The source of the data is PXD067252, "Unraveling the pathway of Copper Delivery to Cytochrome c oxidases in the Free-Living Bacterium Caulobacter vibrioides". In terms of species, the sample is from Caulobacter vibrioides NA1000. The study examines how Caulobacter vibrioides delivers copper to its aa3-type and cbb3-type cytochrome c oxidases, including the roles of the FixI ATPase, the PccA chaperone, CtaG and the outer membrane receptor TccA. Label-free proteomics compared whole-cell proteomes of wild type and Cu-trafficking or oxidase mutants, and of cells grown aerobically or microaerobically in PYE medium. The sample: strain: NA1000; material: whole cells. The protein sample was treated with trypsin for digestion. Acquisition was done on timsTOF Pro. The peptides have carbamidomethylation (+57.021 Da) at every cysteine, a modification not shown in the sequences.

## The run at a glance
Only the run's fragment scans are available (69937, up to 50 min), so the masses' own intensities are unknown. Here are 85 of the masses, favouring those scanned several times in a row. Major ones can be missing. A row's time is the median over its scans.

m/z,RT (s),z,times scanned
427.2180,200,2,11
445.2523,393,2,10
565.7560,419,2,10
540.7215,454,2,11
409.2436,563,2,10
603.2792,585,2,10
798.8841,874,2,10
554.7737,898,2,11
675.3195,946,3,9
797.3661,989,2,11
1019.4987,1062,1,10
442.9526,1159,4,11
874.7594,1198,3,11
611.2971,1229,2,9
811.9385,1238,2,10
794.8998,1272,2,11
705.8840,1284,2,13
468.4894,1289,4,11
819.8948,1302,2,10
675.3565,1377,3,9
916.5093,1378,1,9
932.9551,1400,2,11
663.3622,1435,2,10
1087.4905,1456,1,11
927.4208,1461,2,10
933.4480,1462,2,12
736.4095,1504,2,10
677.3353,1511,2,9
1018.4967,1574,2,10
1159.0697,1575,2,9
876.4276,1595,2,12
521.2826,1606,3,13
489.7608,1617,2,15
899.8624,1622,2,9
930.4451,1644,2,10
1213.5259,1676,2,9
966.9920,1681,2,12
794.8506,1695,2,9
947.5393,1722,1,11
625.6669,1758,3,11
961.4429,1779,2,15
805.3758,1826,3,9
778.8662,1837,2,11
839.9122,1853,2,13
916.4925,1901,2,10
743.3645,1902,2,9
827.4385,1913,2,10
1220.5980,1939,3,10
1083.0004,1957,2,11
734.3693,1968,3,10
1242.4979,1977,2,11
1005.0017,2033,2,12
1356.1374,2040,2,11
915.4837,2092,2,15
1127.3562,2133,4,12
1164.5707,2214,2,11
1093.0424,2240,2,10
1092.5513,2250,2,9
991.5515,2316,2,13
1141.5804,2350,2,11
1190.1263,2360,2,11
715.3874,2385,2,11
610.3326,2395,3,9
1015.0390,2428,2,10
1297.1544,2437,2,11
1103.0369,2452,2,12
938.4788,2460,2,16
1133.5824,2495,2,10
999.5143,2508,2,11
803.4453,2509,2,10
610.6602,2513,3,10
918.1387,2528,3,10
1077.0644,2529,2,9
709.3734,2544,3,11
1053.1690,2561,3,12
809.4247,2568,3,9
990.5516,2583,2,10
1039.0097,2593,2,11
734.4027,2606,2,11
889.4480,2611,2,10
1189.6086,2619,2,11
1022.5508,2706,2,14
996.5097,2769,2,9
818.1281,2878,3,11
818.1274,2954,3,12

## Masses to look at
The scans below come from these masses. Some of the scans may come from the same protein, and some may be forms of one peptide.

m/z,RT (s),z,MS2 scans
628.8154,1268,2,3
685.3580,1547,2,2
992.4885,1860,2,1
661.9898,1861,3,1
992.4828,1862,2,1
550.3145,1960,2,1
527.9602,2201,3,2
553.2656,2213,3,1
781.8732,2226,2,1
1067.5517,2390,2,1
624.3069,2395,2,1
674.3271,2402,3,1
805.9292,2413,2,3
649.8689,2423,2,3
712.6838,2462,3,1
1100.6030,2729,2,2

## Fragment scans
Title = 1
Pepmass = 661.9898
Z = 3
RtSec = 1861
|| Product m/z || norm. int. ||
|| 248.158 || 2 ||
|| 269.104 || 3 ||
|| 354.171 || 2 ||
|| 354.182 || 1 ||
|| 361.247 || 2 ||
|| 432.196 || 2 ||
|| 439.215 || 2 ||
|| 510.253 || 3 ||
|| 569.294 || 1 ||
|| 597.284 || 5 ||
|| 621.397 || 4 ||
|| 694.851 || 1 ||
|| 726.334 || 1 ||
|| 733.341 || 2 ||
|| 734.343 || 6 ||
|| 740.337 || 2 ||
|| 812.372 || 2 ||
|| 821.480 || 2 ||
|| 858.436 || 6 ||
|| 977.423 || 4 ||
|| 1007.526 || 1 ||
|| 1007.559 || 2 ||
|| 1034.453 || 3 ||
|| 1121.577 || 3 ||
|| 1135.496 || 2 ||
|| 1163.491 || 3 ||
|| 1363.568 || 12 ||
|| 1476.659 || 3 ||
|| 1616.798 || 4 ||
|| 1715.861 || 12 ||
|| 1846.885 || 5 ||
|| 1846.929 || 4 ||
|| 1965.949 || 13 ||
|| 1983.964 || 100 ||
Top hit: HMVAASHENGEAELFLTK, probability 99%
Matched peaks: 248.158 (y2) | 361.247 (y3) | 621.397 (y5) | 821.480 (y7) | 1007.526 (y9) | 1121.577 (y10) | 1616.798 (y15) | 1715.861 (y16) | 858.436 (y16^2) | 1846.885 (y17) | 269.104 (b2) | 439.215 (b4) | 510.253 (b5) | 597.284 (b6) | 734.343 (b7) | 432.196 (b8^2) | 977.423 (b9) | 1034.453 (b10) | 1163.491 (b11) | 1363.568 (b13) | 1476.659 (b14) | 812.372 (b15^2) | 1135.496 (a11) | 1983.964 (p)

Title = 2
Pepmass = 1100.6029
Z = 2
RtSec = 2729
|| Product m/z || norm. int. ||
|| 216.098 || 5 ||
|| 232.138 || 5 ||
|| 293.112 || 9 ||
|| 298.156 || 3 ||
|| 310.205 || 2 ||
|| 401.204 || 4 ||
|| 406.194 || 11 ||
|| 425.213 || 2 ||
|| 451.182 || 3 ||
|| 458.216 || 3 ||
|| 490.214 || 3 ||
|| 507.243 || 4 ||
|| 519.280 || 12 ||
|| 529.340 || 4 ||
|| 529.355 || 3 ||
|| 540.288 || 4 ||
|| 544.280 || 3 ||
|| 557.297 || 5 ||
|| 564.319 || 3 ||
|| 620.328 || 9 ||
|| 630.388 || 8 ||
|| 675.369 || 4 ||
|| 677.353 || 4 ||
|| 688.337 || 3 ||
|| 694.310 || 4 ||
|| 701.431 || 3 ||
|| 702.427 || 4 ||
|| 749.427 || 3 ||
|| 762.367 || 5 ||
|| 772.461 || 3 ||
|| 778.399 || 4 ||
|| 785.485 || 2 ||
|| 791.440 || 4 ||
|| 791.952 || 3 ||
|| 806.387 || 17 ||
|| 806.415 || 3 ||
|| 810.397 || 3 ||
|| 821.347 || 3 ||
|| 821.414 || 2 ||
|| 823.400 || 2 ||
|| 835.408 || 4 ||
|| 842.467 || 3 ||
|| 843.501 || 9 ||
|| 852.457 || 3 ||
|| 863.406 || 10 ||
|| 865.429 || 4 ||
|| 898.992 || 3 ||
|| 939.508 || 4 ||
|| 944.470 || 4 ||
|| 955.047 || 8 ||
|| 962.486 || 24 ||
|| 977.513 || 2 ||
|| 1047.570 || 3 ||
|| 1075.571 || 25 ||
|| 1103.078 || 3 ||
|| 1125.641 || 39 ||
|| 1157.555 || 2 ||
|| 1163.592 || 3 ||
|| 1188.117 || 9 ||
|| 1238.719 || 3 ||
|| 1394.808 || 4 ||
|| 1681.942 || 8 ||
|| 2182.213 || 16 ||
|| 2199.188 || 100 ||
Top hit: YEILTGEGVLPGQAAATALLGR, probability 99%
Matched peaks: 232.138 (y2) | 529.340 (y5) | 630.388 (y6) | 701.431 (y7) | 772.461 (y8) | 843.501 (y9) | 1125.641 (y12) | 1238.719 (y13) | 1394.808 (y15) | 1681.942 (y18) | 293.112 (b2) | 406.194 (b3) | 519.280 (b4) | 620.328 (b5) | 677.353 (b6) | 806.387 (b7) | 863.406 (b8) | 962.486 (b9) | 1075.571 (b10) | 944.470 (b9-18) | 778.399 (a7) | 1047.570 (a10) | 401.204 (internal-LTGE) | 425.213 (internal-PGQAA)

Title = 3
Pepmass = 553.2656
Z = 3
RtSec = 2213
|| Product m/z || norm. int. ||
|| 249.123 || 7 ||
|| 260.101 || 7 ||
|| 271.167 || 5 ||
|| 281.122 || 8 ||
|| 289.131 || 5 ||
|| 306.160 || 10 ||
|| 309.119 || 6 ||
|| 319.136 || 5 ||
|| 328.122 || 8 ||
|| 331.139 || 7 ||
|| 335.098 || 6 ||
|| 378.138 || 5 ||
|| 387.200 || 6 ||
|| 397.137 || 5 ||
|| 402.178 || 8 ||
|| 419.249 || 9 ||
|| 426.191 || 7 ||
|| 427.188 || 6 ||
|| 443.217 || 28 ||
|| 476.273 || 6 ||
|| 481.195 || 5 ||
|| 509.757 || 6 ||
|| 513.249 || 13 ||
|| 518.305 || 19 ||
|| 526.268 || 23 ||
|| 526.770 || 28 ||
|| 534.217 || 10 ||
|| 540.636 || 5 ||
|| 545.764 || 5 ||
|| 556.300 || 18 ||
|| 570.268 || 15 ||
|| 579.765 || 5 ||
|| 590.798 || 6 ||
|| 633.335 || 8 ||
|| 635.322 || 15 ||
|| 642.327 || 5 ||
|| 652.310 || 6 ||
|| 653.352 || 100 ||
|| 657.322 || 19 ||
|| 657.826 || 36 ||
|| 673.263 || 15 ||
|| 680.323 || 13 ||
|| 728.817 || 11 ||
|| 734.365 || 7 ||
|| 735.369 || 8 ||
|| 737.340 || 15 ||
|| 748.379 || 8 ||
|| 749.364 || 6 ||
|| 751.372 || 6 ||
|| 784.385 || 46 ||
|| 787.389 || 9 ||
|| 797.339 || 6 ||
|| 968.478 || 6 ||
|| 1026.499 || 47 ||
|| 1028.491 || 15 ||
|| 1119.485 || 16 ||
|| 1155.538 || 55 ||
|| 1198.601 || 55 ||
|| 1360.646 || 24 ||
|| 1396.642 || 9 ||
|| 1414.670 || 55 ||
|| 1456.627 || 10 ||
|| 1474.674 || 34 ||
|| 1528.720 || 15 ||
Top hit: ENTDFFRDDVMIR, probability 90%
Matched peaks: 419.249 (y3) | 518.305 (y4) | 633.335 (y5) | 748.379 (y6) | 526.268 (y8^2) | 1198.601 (y9) | 657.322 (y10^2) | 1414.670 (y11) | 1528.720 (y12) | 590.798 (y9-18^2) | 1396.642 (y11-18) | 526.770 (y8^2 M+1)

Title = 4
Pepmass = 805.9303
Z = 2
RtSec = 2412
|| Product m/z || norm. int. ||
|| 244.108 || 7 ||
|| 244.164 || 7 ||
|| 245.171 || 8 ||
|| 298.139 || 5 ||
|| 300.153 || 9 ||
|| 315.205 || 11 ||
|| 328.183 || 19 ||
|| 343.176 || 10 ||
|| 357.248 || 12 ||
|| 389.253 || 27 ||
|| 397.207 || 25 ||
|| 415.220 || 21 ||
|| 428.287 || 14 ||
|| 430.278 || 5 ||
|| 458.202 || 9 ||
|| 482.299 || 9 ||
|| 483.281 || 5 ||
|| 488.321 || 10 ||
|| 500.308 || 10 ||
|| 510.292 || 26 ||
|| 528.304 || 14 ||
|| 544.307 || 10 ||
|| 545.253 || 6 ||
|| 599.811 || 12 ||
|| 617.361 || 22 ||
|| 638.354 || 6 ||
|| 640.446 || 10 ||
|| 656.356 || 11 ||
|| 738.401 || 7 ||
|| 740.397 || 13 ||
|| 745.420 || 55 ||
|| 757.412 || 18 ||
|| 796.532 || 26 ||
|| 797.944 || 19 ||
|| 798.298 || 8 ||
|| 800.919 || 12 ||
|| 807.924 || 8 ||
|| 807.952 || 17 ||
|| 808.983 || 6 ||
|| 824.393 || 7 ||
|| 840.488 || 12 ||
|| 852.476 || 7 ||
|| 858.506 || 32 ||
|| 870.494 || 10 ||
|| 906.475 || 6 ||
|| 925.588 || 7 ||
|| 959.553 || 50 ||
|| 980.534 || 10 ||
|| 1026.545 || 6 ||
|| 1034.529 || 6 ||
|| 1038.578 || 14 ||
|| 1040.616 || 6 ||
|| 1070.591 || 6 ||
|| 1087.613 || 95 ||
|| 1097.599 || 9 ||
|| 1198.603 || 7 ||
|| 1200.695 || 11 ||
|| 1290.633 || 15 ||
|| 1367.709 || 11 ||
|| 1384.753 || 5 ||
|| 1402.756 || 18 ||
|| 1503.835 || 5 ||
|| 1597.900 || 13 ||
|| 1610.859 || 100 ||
Top hit: WGVDNDQGVLVLAPK, probability 90%
Matched peaks: 244.164 (y2) | 315.205 (y3) | 428.287 (y4) | 640.446 (y6) | 796.532 (y8) | 244.108 (b2) | 343.176 (b3) | 458.202 (b4) | 1367.709 (b13) | 798.298 (b7-17) | 1610.859 (p)

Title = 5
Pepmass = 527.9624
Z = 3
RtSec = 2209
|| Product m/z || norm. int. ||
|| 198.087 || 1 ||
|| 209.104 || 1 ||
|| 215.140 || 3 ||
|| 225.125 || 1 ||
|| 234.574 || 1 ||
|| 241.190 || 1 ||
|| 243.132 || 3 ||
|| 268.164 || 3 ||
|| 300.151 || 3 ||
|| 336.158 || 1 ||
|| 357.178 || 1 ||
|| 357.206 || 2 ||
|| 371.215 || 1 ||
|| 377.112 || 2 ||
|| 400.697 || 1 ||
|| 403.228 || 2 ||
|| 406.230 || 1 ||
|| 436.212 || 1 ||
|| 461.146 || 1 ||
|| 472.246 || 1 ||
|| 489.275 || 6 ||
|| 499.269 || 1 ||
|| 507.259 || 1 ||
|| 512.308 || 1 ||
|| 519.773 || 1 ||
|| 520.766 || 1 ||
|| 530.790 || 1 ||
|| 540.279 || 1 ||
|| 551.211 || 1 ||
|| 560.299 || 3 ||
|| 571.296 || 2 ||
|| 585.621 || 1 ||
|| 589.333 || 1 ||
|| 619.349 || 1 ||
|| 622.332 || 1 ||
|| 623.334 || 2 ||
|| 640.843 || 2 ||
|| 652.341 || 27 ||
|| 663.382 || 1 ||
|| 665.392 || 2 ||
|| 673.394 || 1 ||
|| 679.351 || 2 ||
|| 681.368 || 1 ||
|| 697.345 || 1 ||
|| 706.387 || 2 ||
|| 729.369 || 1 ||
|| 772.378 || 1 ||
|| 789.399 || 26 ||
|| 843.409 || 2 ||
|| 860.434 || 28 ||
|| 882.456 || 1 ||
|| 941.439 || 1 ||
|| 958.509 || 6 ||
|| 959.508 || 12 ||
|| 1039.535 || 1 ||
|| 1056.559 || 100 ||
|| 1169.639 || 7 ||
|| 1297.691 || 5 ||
Top hit: GLIEIPVAHYQSVR, probability 99%
Matched peaks: 489.275 (y4) | 652.341 (y5) | 789.399 (y6) | 860.434 (y7) | 959.508 (y8) | 1056.559 (y9) | 1169.639 (y10) | 706.387 (y12^2) | 472.246 (y4-17) | 772.378 (y6-17) | 843.409 (y7-17) | 1039.535 (y9-17) | 519.773 (y9-18^2) | 640.843 (y11-18^2) | 209.104 (internal-AH) | 215.140 (internal-IE-28) | 225.125 (internal-IE-18) | 243.132 (internal-IE) | 268.164 (internal-PVA)

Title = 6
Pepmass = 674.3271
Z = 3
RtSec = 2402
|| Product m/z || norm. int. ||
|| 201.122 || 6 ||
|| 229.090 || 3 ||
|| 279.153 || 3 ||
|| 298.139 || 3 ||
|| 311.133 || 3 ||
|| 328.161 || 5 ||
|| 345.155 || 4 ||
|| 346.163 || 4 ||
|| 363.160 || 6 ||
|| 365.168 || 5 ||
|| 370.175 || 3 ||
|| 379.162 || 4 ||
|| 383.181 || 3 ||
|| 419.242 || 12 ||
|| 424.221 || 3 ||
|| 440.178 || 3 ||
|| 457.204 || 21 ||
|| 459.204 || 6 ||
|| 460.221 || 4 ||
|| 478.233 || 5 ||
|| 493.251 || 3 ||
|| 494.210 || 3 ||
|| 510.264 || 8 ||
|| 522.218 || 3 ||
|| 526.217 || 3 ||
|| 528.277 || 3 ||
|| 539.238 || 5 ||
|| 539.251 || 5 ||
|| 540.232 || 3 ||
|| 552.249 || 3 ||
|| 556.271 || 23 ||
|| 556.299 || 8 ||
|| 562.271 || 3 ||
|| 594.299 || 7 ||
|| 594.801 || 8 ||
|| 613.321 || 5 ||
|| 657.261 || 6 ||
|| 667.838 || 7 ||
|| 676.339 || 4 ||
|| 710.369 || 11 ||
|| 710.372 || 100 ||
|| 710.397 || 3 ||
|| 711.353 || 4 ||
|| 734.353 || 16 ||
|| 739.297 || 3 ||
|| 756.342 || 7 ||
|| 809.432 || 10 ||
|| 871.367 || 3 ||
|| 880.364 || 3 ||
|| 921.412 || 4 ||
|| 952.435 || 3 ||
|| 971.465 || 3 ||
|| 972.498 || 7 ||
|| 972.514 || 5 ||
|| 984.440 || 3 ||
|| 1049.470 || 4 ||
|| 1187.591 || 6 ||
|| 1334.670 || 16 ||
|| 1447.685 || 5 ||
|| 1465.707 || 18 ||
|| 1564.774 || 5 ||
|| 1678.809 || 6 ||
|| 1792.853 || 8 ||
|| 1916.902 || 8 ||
Top hit: DINNVMFSQYVPGHPFR, probability 99%
Matched peaks: 419.242 (y3) | 556.299 (y4) | 613.321 (y5) | 710.372 (y6) | 809.432 (y7) | 972.498 (y8) | 1187.591 (y10) | 594.299 (y10^2) | 1334.670 (y11) | 667.838 (y11^2) | 1564.774 (y13) | 1678.809 (y14) | 1792.853 (y15) | 457.204 (b4) | 556.271 (b5) | 921.412 (b8) | 1049.470 (b9) | 440.178 (b4-17) | 539.251 (b5-17) | 1447.685 (b13-18) | 201.122 (a2) | 528.277 (a5) | 328.161 (internal-NNV) | 379.162 (internal-SQY) | 459.204 (internal-NNVM) | 478.233 (internal-SQYV) | 594.801 (y10^2 M+1)

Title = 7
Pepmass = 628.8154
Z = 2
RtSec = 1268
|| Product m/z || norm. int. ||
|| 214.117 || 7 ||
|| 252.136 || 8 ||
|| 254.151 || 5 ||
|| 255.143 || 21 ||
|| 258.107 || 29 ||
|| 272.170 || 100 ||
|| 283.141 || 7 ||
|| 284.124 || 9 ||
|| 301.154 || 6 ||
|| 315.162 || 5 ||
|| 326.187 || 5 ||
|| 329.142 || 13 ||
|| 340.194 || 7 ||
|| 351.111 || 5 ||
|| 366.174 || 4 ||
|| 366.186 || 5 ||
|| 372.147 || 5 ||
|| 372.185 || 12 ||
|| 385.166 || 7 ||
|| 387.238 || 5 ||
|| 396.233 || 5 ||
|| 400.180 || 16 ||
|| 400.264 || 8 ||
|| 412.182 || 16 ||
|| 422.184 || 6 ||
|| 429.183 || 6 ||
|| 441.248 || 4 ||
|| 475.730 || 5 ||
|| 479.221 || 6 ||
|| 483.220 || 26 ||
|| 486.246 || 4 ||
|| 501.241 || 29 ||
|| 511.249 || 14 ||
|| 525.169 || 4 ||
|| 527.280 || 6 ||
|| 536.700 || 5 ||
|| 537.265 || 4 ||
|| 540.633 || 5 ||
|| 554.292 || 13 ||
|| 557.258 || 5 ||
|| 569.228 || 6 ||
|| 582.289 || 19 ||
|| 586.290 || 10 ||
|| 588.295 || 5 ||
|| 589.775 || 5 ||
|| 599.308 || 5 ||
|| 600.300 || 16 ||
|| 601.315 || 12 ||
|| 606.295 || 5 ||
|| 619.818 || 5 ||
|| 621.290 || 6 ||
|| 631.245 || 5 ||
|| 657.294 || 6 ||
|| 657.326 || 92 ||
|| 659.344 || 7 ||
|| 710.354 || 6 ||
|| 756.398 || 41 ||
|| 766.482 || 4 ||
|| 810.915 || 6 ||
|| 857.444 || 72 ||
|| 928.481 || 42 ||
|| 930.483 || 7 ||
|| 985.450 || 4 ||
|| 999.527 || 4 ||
Top hit: ADAAATVGVNDPR, probability 99%
Matched peaks: 272.170 (y2) | 501.241 (y4) | 857.444 (y8) | 928.481 (y9) | 999.527 (y10) | 258.107 (b3) | 329.142 (b4) | 400.180 (b5) | 600.300 (b7) | 657.326 (b8) | 756.398 (b9) | 985.450 (b11) | 255.143 (y2-17) | 527.280 (y11-17^2) | 483.220 (b6-18) | 582.289 (b7-18) | 372.185 (a5) | 619.818 (p-18^2) | 214.117 (internal-VN)

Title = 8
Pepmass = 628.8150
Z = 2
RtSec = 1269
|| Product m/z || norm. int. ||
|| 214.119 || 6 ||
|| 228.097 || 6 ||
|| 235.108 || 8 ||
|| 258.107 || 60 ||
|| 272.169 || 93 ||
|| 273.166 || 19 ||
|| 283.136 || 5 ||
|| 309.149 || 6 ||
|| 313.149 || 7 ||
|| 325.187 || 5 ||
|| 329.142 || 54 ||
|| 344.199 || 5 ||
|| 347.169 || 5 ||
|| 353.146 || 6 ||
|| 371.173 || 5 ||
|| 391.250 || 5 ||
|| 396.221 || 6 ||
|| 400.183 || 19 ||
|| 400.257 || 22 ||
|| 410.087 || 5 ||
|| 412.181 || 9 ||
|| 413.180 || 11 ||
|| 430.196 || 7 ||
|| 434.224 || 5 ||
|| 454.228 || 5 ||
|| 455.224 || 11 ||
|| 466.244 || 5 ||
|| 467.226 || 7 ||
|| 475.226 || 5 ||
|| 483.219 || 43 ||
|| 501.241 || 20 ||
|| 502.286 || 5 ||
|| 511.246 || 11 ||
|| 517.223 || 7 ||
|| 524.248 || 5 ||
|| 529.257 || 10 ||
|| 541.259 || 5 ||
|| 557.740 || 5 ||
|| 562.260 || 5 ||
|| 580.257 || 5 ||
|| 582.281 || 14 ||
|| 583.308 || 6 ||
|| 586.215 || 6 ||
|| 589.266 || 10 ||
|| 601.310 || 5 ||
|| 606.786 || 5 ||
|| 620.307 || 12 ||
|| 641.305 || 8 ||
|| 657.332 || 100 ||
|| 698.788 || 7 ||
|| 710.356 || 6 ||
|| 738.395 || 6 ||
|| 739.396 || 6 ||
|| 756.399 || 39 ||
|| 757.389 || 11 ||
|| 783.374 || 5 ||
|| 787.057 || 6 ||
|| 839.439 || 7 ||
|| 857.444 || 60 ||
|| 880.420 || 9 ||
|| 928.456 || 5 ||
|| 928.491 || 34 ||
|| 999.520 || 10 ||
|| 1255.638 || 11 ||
The same precursor as scan 7 and at about the same time. The peaks in common include that scan's b5, b8, b9, y2, y4, y8, y9 and y10.
Top hit: ADAAATVGVNDPR, probability 99%
Matched peaks: 272.169 (y2) | 501.241 (y4) | 857.444 (y8) | 928.491 (y9) | 999.520 (y10) | 258.107 (b3) | 329.142 (b4) | 400.183 (b5) | 657.332 (b8) | 756.399 (b9) | 738.395 (y7-18) | 839.439 (y8-18) | 483.219 (b6-18) | 582.281 (b7-18) | 620.307 (p-17^2) | 214.119 (internal-VN)

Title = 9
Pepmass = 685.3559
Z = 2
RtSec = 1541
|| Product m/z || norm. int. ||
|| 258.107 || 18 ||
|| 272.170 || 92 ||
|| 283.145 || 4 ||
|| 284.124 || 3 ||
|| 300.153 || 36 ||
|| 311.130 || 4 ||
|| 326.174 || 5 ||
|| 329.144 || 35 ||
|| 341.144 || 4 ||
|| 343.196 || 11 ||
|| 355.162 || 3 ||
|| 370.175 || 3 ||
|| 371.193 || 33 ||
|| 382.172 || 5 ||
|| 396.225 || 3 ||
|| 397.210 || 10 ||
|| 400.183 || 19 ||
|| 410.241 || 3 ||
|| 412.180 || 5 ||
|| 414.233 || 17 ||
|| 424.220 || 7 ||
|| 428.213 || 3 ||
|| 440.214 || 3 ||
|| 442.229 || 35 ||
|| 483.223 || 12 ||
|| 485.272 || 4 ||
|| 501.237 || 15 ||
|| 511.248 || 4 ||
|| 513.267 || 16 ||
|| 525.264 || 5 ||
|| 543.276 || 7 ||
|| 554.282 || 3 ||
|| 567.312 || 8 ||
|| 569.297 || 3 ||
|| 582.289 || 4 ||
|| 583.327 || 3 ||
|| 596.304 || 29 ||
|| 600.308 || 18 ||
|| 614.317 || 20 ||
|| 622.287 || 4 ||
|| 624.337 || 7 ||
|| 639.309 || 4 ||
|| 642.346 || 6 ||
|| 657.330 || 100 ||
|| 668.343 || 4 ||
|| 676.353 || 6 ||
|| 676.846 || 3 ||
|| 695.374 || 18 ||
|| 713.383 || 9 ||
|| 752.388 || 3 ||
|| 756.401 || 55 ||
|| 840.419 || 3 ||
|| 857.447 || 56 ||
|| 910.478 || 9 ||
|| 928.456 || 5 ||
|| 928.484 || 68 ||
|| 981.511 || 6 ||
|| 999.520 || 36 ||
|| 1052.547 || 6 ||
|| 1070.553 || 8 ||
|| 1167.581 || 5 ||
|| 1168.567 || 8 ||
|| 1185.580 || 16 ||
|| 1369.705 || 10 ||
Against scan 7, the neutral mass is about 113.08 Da heavier. Recurring here: that scan's y2, y4, y8, y9 and y10. Moved by the same mass: scan 7's b3 to 371.193 (b4 here), b4 to 442.229 (b5 here), b5 to 513.267 (b6 here), b7 to 713.383 (b8 here).
Top hit: LADAAATVGVNDPR, probability 99%
Matched peaks: 272.170 (y2) | 501.237 (y4) | 600.308 (y5) | 657.330 (y6) | 756.401 (y7) | 857.447 (y8) | 928.484 (y9) | 999.520 (y10) | 1070.553 (y11) | 1185.580 (y12) | 300.153 (b3) | 371.193 (b4) | 442.229 (b5) | 513.267 (b6) | 614.317 (b7) | 713.383 (b8) | 370.175 (y3-17) | 483.223 (y4-18) | 840.419 (y8-17) | 910.478 (y9-18) | 981.511 (y10-18) | 1052.547 (y11-18) | 1167.581 (y12-18) | 1168.567 (y12-17) | 424.220 (b5-18) | 596.304 (b7-18) | 695.374 (b8-18) | 752.388 (b9-18) | 343.196 (a4) | 414.233 (a5) | 485.272 (a6) | 676.353 (p-18^2) | 676.846 (p-17^2) | 1369.705 (p) | 258.107 (internal-ADA) | 329.144 (internal-VND)

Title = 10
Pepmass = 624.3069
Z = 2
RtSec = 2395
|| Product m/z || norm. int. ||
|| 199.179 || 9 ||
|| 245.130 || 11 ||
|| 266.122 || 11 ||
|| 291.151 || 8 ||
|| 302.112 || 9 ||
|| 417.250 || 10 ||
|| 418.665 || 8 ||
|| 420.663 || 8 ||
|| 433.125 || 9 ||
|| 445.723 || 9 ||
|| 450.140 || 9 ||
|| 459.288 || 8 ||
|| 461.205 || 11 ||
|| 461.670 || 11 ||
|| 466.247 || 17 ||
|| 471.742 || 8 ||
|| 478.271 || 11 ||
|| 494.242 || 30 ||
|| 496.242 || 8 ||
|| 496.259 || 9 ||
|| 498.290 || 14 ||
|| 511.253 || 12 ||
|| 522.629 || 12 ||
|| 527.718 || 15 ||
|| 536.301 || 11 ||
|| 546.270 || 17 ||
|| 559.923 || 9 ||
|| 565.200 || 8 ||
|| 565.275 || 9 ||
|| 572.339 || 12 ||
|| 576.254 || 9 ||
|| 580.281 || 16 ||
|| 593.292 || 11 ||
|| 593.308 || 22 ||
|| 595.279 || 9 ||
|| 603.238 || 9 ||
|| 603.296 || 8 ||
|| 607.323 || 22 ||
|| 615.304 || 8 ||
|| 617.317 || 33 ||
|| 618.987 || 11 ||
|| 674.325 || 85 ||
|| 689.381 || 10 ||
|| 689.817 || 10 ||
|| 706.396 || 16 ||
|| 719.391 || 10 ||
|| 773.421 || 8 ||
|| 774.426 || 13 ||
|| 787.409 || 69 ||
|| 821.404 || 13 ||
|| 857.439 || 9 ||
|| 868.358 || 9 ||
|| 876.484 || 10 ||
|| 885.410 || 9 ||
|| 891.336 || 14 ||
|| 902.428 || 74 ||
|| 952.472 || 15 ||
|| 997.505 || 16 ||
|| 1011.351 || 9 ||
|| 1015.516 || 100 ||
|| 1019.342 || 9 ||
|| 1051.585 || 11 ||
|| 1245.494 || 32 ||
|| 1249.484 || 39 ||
Top hit: TMLDIGAHVGSF, probability 90%
Matched peaks: 546.270 (y5) | 674.325 (y7) | 787.409 (y8) | 902.428 (y9) | 1015.516 (y10) | 461.205 (b4) | 997.505 (y10-18) | 821.404 (b8-18) | 615.304 (p-18^2)

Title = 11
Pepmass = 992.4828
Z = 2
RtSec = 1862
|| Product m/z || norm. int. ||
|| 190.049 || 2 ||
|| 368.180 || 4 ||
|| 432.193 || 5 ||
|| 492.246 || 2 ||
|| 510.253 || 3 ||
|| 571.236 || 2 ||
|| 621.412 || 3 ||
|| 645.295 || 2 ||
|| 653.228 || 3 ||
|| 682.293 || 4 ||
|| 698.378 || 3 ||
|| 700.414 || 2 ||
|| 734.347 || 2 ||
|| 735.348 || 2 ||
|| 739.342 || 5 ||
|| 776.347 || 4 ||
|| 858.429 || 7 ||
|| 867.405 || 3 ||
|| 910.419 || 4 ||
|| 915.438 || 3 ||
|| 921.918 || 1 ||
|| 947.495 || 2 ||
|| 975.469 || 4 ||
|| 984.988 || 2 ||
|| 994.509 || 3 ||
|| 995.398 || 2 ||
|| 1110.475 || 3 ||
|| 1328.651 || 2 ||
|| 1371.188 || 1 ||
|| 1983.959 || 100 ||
The same neutral mass as scan 1, in a different charge state and at about the same time. The peaks in common include scan 1's b5, b7, y5 and y16^2.
Top hit: HMVAASHENGEAELFLTK, probability 90%
Matched peaks: 621.412 (y5) | 858.429 (y16^2) | 368.180 (b3) | 510.253 (b5) | 734.347 (b7) | 682.293 (b13^2) | 915.438 (y17-17^2) | 492.246 (b5-18) | 910.419 (b17-18^2)

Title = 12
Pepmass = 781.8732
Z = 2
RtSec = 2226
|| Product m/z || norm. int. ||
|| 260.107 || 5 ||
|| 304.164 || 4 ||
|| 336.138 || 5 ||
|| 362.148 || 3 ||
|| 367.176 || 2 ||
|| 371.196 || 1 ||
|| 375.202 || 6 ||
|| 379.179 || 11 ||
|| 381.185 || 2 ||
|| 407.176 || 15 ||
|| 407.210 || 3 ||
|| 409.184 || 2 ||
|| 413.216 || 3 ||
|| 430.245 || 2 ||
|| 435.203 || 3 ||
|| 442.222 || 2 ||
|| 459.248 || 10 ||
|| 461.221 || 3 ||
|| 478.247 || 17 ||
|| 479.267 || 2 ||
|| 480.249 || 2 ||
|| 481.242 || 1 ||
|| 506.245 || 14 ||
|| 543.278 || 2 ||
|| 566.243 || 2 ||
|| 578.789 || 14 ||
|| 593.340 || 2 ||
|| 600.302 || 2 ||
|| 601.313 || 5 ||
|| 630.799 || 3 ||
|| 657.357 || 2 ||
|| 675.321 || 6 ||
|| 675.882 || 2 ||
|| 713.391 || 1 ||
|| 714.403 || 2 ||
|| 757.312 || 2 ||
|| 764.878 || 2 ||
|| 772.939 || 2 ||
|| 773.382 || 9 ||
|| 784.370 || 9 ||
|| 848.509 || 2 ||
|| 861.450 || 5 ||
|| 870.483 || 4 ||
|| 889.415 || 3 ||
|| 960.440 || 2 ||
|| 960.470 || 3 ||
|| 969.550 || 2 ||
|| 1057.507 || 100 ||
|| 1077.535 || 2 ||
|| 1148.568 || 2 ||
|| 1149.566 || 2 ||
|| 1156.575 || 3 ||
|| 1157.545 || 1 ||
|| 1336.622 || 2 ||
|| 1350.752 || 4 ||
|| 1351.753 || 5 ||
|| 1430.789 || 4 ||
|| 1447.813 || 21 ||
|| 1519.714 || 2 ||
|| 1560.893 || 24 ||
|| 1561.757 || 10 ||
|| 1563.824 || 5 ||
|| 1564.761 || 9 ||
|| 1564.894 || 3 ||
Top hit: AMGFVPADVTDFHR, probability 99%
Matched peaks: 459.248 (y3) | 675.321 (y5) | 889.415 (y7) | 960.440 (y8) | 1057.507 (y9) | 1156.575 (y10) | 578.789 (y10^2) | 260.107 (b3) | 407.176 (b4) | 506.245 (b5) | 442.222 (y3-17) | 379.179 (a4) | 478.247 (a5) | 304.164 (internal-GFV) | 336.138 (internal-MGF) | 435.203 (internal-MGFV)

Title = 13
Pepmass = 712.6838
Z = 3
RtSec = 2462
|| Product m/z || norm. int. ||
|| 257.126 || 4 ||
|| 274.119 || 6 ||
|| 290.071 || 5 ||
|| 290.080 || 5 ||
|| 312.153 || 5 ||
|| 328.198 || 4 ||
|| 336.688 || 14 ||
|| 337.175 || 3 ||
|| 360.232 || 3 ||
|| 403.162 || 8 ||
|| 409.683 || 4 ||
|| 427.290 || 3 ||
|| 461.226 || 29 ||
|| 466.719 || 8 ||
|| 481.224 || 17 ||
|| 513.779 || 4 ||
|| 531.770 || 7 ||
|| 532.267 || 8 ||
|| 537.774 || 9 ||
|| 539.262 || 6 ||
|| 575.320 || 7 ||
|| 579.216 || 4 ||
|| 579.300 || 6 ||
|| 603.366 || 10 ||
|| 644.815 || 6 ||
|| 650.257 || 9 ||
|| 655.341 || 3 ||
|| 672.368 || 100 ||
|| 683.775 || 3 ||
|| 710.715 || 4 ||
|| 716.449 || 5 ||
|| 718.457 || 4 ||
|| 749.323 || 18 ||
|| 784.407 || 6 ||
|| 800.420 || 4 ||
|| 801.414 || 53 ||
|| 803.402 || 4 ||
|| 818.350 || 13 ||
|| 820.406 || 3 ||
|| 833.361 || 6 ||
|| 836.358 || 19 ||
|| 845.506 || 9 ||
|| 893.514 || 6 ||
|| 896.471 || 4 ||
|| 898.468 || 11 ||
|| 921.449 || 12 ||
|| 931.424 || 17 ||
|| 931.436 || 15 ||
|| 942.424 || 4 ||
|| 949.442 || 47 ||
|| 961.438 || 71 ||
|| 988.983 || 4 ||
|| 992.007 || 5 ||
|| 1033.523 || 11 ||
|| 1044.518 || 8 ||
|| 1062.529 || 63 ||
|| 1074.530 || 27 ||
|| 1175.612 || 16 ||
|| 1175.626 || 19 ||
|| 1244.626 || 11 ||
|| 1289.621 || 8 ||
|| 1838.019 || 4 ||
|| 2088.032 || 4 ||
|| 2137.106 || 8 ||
Top hit: YYHDAVSLILCEPLSAER, probability 99%
Matched peaks: 575.320 (y5) | 672.368 (y6) | 336.688 (y6^2) | 801.414 (y7) | 961.438 (y8) | 481.224 (y8^2) | 1074.530 (y9) | 537.774 (y9^2) | 579.216 (b4) | 650.257 (b5) | 749.323 (b6) | 836.358 (b7) | 949.442 (b8) | 1062.529 (b9) | 531.770 (b9^2) | 1175.612 (b10) | 655.341 (y6-17) | 896.471 (y16-18^2) | 818.350 (b7-18) | 409.683 (b7-18^2) | 931.436 (b8-18) | 1044.518 (b9-18) | 579.300 (b10-18^2) | 921.449 (a8) | 290.080 (internal-CE) | 403.162 (internal-LCE) | 427.290 (internal-SLIL) | 532.267 (b9^2 M+1)

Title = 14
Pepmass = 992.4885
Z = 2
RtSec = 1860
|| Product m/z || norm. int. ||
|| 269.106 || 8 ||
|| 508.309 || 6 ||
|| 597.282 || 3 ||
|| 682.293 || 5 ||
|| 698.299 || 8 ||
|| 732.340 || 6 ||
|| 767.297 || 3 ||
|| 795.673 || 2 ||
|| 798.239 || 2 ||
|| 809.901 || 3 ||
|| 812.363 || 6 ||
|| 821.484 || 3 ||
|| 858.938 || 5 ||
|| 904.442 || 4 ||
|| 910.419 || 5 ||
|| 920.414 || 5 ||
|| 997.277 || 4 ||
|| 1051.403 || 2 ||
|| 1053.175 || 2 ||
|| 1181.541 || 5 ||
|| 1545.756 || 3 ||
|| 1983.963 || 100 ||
The same neutral mass as scan 1, in a different charge state and at about the same time. Recurring here: scan 1's b2, b6, b15^2 and y7.
Top hit: HMVAASHENGEAELFLTK, probability 90%
Matched peaks: 508.309 (y4) | 821.484 (y7) | 1545.756 (y14) | 269.106 (b2) | 597.282 (b6) | 682.293 (b13^2) | 812.363 (b15^2) | 910.419 (b17-18^2) | 1983.963 (p)

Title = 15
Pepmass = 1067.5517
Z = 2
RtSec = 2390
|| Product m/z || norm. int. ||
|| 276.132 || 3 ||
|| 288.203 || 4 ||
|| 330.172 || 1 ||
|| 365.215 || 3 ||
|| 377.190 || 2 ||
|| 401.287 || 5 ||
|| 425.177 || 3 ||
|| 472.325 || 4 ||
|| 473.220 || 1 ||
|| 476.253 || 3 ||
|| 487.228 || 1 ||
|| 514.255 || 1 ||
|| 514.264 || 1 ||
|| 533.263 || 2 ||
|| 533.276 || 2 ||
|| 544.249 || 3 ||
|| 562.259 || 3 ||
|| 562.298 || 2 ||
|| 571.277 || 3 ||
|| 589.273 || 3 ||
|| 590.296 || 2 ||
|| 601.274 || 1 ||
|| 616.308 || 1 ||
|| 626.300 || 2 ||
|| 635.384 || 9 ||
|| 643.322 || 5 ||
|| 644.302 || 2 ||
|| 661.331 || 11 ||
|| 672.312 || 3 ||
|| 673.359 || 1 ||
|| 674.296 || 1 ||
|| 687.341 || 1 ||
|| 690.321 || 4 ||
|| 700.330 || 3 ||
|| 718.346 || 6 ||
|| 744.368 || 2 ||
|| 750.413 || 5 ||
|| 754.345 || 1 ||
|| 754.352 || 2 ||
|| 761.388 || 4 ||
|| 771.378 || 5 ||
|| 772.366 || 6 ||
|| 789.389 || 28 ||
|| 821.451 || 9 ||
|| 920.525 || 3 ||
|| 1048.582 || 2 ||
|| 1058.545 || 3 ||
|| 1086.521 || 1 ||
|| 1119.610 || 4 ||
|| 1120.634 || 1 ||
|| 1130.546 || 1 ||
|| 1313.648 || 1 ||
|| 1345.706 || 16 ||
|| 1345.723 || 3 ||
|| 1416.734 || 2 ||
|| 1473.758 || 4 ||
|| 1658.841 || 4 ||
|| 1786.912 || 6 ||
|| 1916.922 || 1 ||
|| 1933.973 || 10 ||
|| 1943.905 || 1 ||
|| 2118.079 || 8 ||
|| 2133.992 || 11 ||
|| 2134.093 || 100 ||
Top hit: VTFQGGAGAPEAQVADYALLR, probability 99%
Matched peaks: 288.203 (y2) | 401.287 (y3) | 472.325 (y4) | 635.384 (y5) | 750.413 (y6) | 821.451 (y7) | 920.525 (y8) | 1048.582 (y9) | 1119.610 (y10) | 1345.706 (y12) | 673.359 (y12^2) | 1416.734 (y13) | 1473.758 (y14) | 1658.841 (y17) | 1786.912 (y18) | 1933.973 (y19) | 476.253 (b4) | 533.276 (b5) | 590.296 (b6) | 661.331 (b7) | 718.346 (b8) | 789.389 (b9) | 1086.521 (b12) | 1313.648 (b14) | 616.308 (y11-17^2) | 1916.922 (y19-17) | 643.322 (b7-18) | 644.302 (b7-17) | 700.330 (b8-18) | 771.378 (b9-18) | 772.366 (b9-17) | 562.298 (a6) | 761.388 (a9) | 1058.545 (p-18^2) | 2134.093 (p) | 276.132 (internal-FQ)

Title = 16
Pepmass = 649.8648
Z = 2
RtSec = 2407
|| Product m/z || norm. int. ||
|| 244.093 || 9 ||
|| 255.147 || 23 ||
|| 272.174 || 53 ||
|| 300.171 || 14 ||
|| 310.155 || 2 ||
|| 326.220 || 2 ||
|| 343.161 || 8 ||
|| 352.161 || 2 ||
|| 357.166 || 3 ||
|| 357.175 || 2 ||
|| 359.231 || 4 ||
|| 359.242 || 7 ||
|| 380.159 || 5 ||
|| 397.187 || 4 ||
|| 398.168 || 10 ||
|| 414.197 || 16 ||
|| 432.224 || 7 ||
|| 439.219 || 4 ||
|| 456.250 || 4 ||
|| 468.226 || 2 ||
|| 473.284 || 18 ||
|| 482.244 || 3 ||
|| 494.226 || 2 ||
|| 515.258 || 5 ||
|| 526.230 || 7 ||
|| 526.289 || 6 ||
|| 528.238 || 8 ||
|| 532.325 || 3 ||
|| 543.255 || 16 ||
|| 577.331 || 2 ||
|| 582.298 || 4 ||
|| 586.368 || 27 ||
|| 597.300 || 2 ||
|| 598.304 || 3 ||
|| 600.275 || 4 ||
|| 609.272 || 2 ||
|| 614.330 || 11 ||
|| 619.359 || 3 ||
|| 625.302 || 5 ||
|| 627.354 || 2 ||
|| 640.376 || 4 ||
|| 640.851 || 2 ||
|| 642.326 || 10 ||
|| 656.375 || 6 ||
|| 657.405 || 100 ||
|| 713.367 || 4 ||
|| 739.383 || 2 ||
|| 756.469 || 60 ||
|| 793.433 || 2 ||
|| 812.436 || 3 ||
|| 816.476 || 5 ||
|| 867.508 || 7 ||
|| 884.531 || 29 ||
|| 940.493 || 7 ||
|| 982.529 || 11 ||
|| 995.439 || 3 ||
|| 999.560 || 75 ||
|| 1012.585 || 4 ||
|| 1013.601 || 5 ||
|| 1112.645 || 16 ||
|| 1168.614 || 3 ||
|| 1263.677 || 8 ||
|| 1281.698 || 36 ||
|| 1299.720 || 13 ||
Top hit: WIDQVALNLAR, probability 99%
Matched peaks: 359.242 (y3) | 473.284 (y4) | 586.368 (y5) | 657.405 (y6) | 756.469 (y7) | 884.531 (y8) | 999.560 (y9) | 1112.645 (y10) | 300.171 (b2) | 543.255 (b4) | 642.326 (b5) | 713.367 (b6) | 940.493 (b8) | 640.376 (y6-17) | 867.508 (y8-17) | 982.529 (y9-17) | 397.187 (b3-18) | 526.230 (b4-17) | 625.302 (b5-17) | 272.174 (a2) | 614.330 (a5) | 244.093 (internal-DQ) | 343.161 (internal-DQV) | 357.175 (internal-IDQ) | 414.197 (internal-DQVA) | 456.250 (internal-IDQV)

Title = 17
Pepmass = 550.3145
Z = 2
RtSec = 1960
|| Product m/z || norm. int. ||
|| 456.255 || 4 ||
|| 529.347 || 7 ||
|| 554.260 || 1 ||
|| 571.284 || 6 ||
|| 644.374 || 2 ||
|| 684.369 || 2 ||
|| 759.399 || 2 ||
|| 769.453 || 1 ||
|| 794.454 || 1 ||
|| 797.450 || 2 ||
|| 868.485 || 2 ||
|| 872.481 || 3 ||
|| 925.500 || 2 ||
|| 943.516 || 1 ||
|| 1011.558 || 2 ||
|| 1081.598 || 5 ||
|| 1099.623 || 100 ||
Top hit: ARLDDLLAGR, probability 99%
Matched peaks: 529.347 (y5) | 644.374 (y6) | 759.399 (y7) | 872.481 (y8) | 456.255 (b4) | 571.284 (b5) | 684.369 (b6) | 797.450 (b7) | 868.485 (b8) | 925.500 (b9) | 1011.558 (y9-17) | 554.260 (b5-17) | 769.453 (a7) | 1099.623 (p)

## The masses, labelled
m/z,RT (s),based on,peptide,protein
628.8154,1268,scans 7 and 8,ADAAATVGVNDPR,FkbM methyltransferase family protein (A0A0H3C7G3)
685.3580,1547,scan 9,LADAAATVGVNDPR,FkbM methyltransferase family protein (A0A0H3C7G3)
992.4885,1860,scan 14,HMVAASHENGEAELFLTK,FkbM methyltransferase family protein (A0A0H3C7G3)
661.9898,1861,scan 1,HMVAASHENGEAELFLTK,FkbM methyltransferase family protein (A0A0H3C7G3)
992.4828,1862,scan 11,HMVAASHENGEAELFLTK,FkbM methyltransferase family protein (A0A0H3C7G3)
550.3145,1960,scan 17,ARLDDLLAGR,FkbM methyltransferase family protein (A0A0H3C7G3)
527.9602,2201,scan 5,GLIEIPVAHYQSVR,FkbM methyltransferase family protein (A0A0H3C7G3)
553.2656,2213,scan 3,ENTDFFRDDVMIR,FkbM methyltransferase family protein (A0A0H3C7G3)
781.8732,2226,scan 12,AMGFVPADVTDFHR,FkbM methyltransferase family protein (A0A0H3C7G3)
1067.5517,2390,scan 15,VTFQGGAGAPEAQVADYALLR,Lipoprotein (A0A0H3C7V0)
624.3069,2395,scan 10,TMLDIGAHVGSF,FkbM methyltransferase family protein (A0A0H3C7G3)
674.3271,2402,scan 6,DINNVMFSQYVPGHPFR,FkbM methyltransferase family protein (A0A0H3C7G3)
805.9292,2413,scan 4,WGVDNDQGVLVLAPK,FkbM methyltransferase family protein (A0A0H3C7G3)
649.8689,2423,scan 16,WIDQVALNLAR,FkbM methyltransferase family protein (A0A0H3C7G3)
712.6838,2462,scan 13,YYHDAVSLILCEPLSAER,FkbM methyltransferase family protein (A0A0H3C7G3)
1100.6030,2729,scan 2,YEILTGEGVLPGQAAATALLGR,FkbM methyltransferase family protein (A0A0H3C7G3)

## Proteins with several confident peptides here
- Scans 1, 2, 3, 4, 5, 6, 7, 8, 9, 10, 11, 12, 13, 14, 16 and 17: 13 peptides of FkbM methyltransferase family protein (CCNA_01165, A0A0H3C7G3). These scans cover residues 24-35, 69-86, 99-111, 117-126, 181-194, 352-366, 400-421, 469-486, 610-623, 647-660, 751-761 and 781-797 of its 812 residues.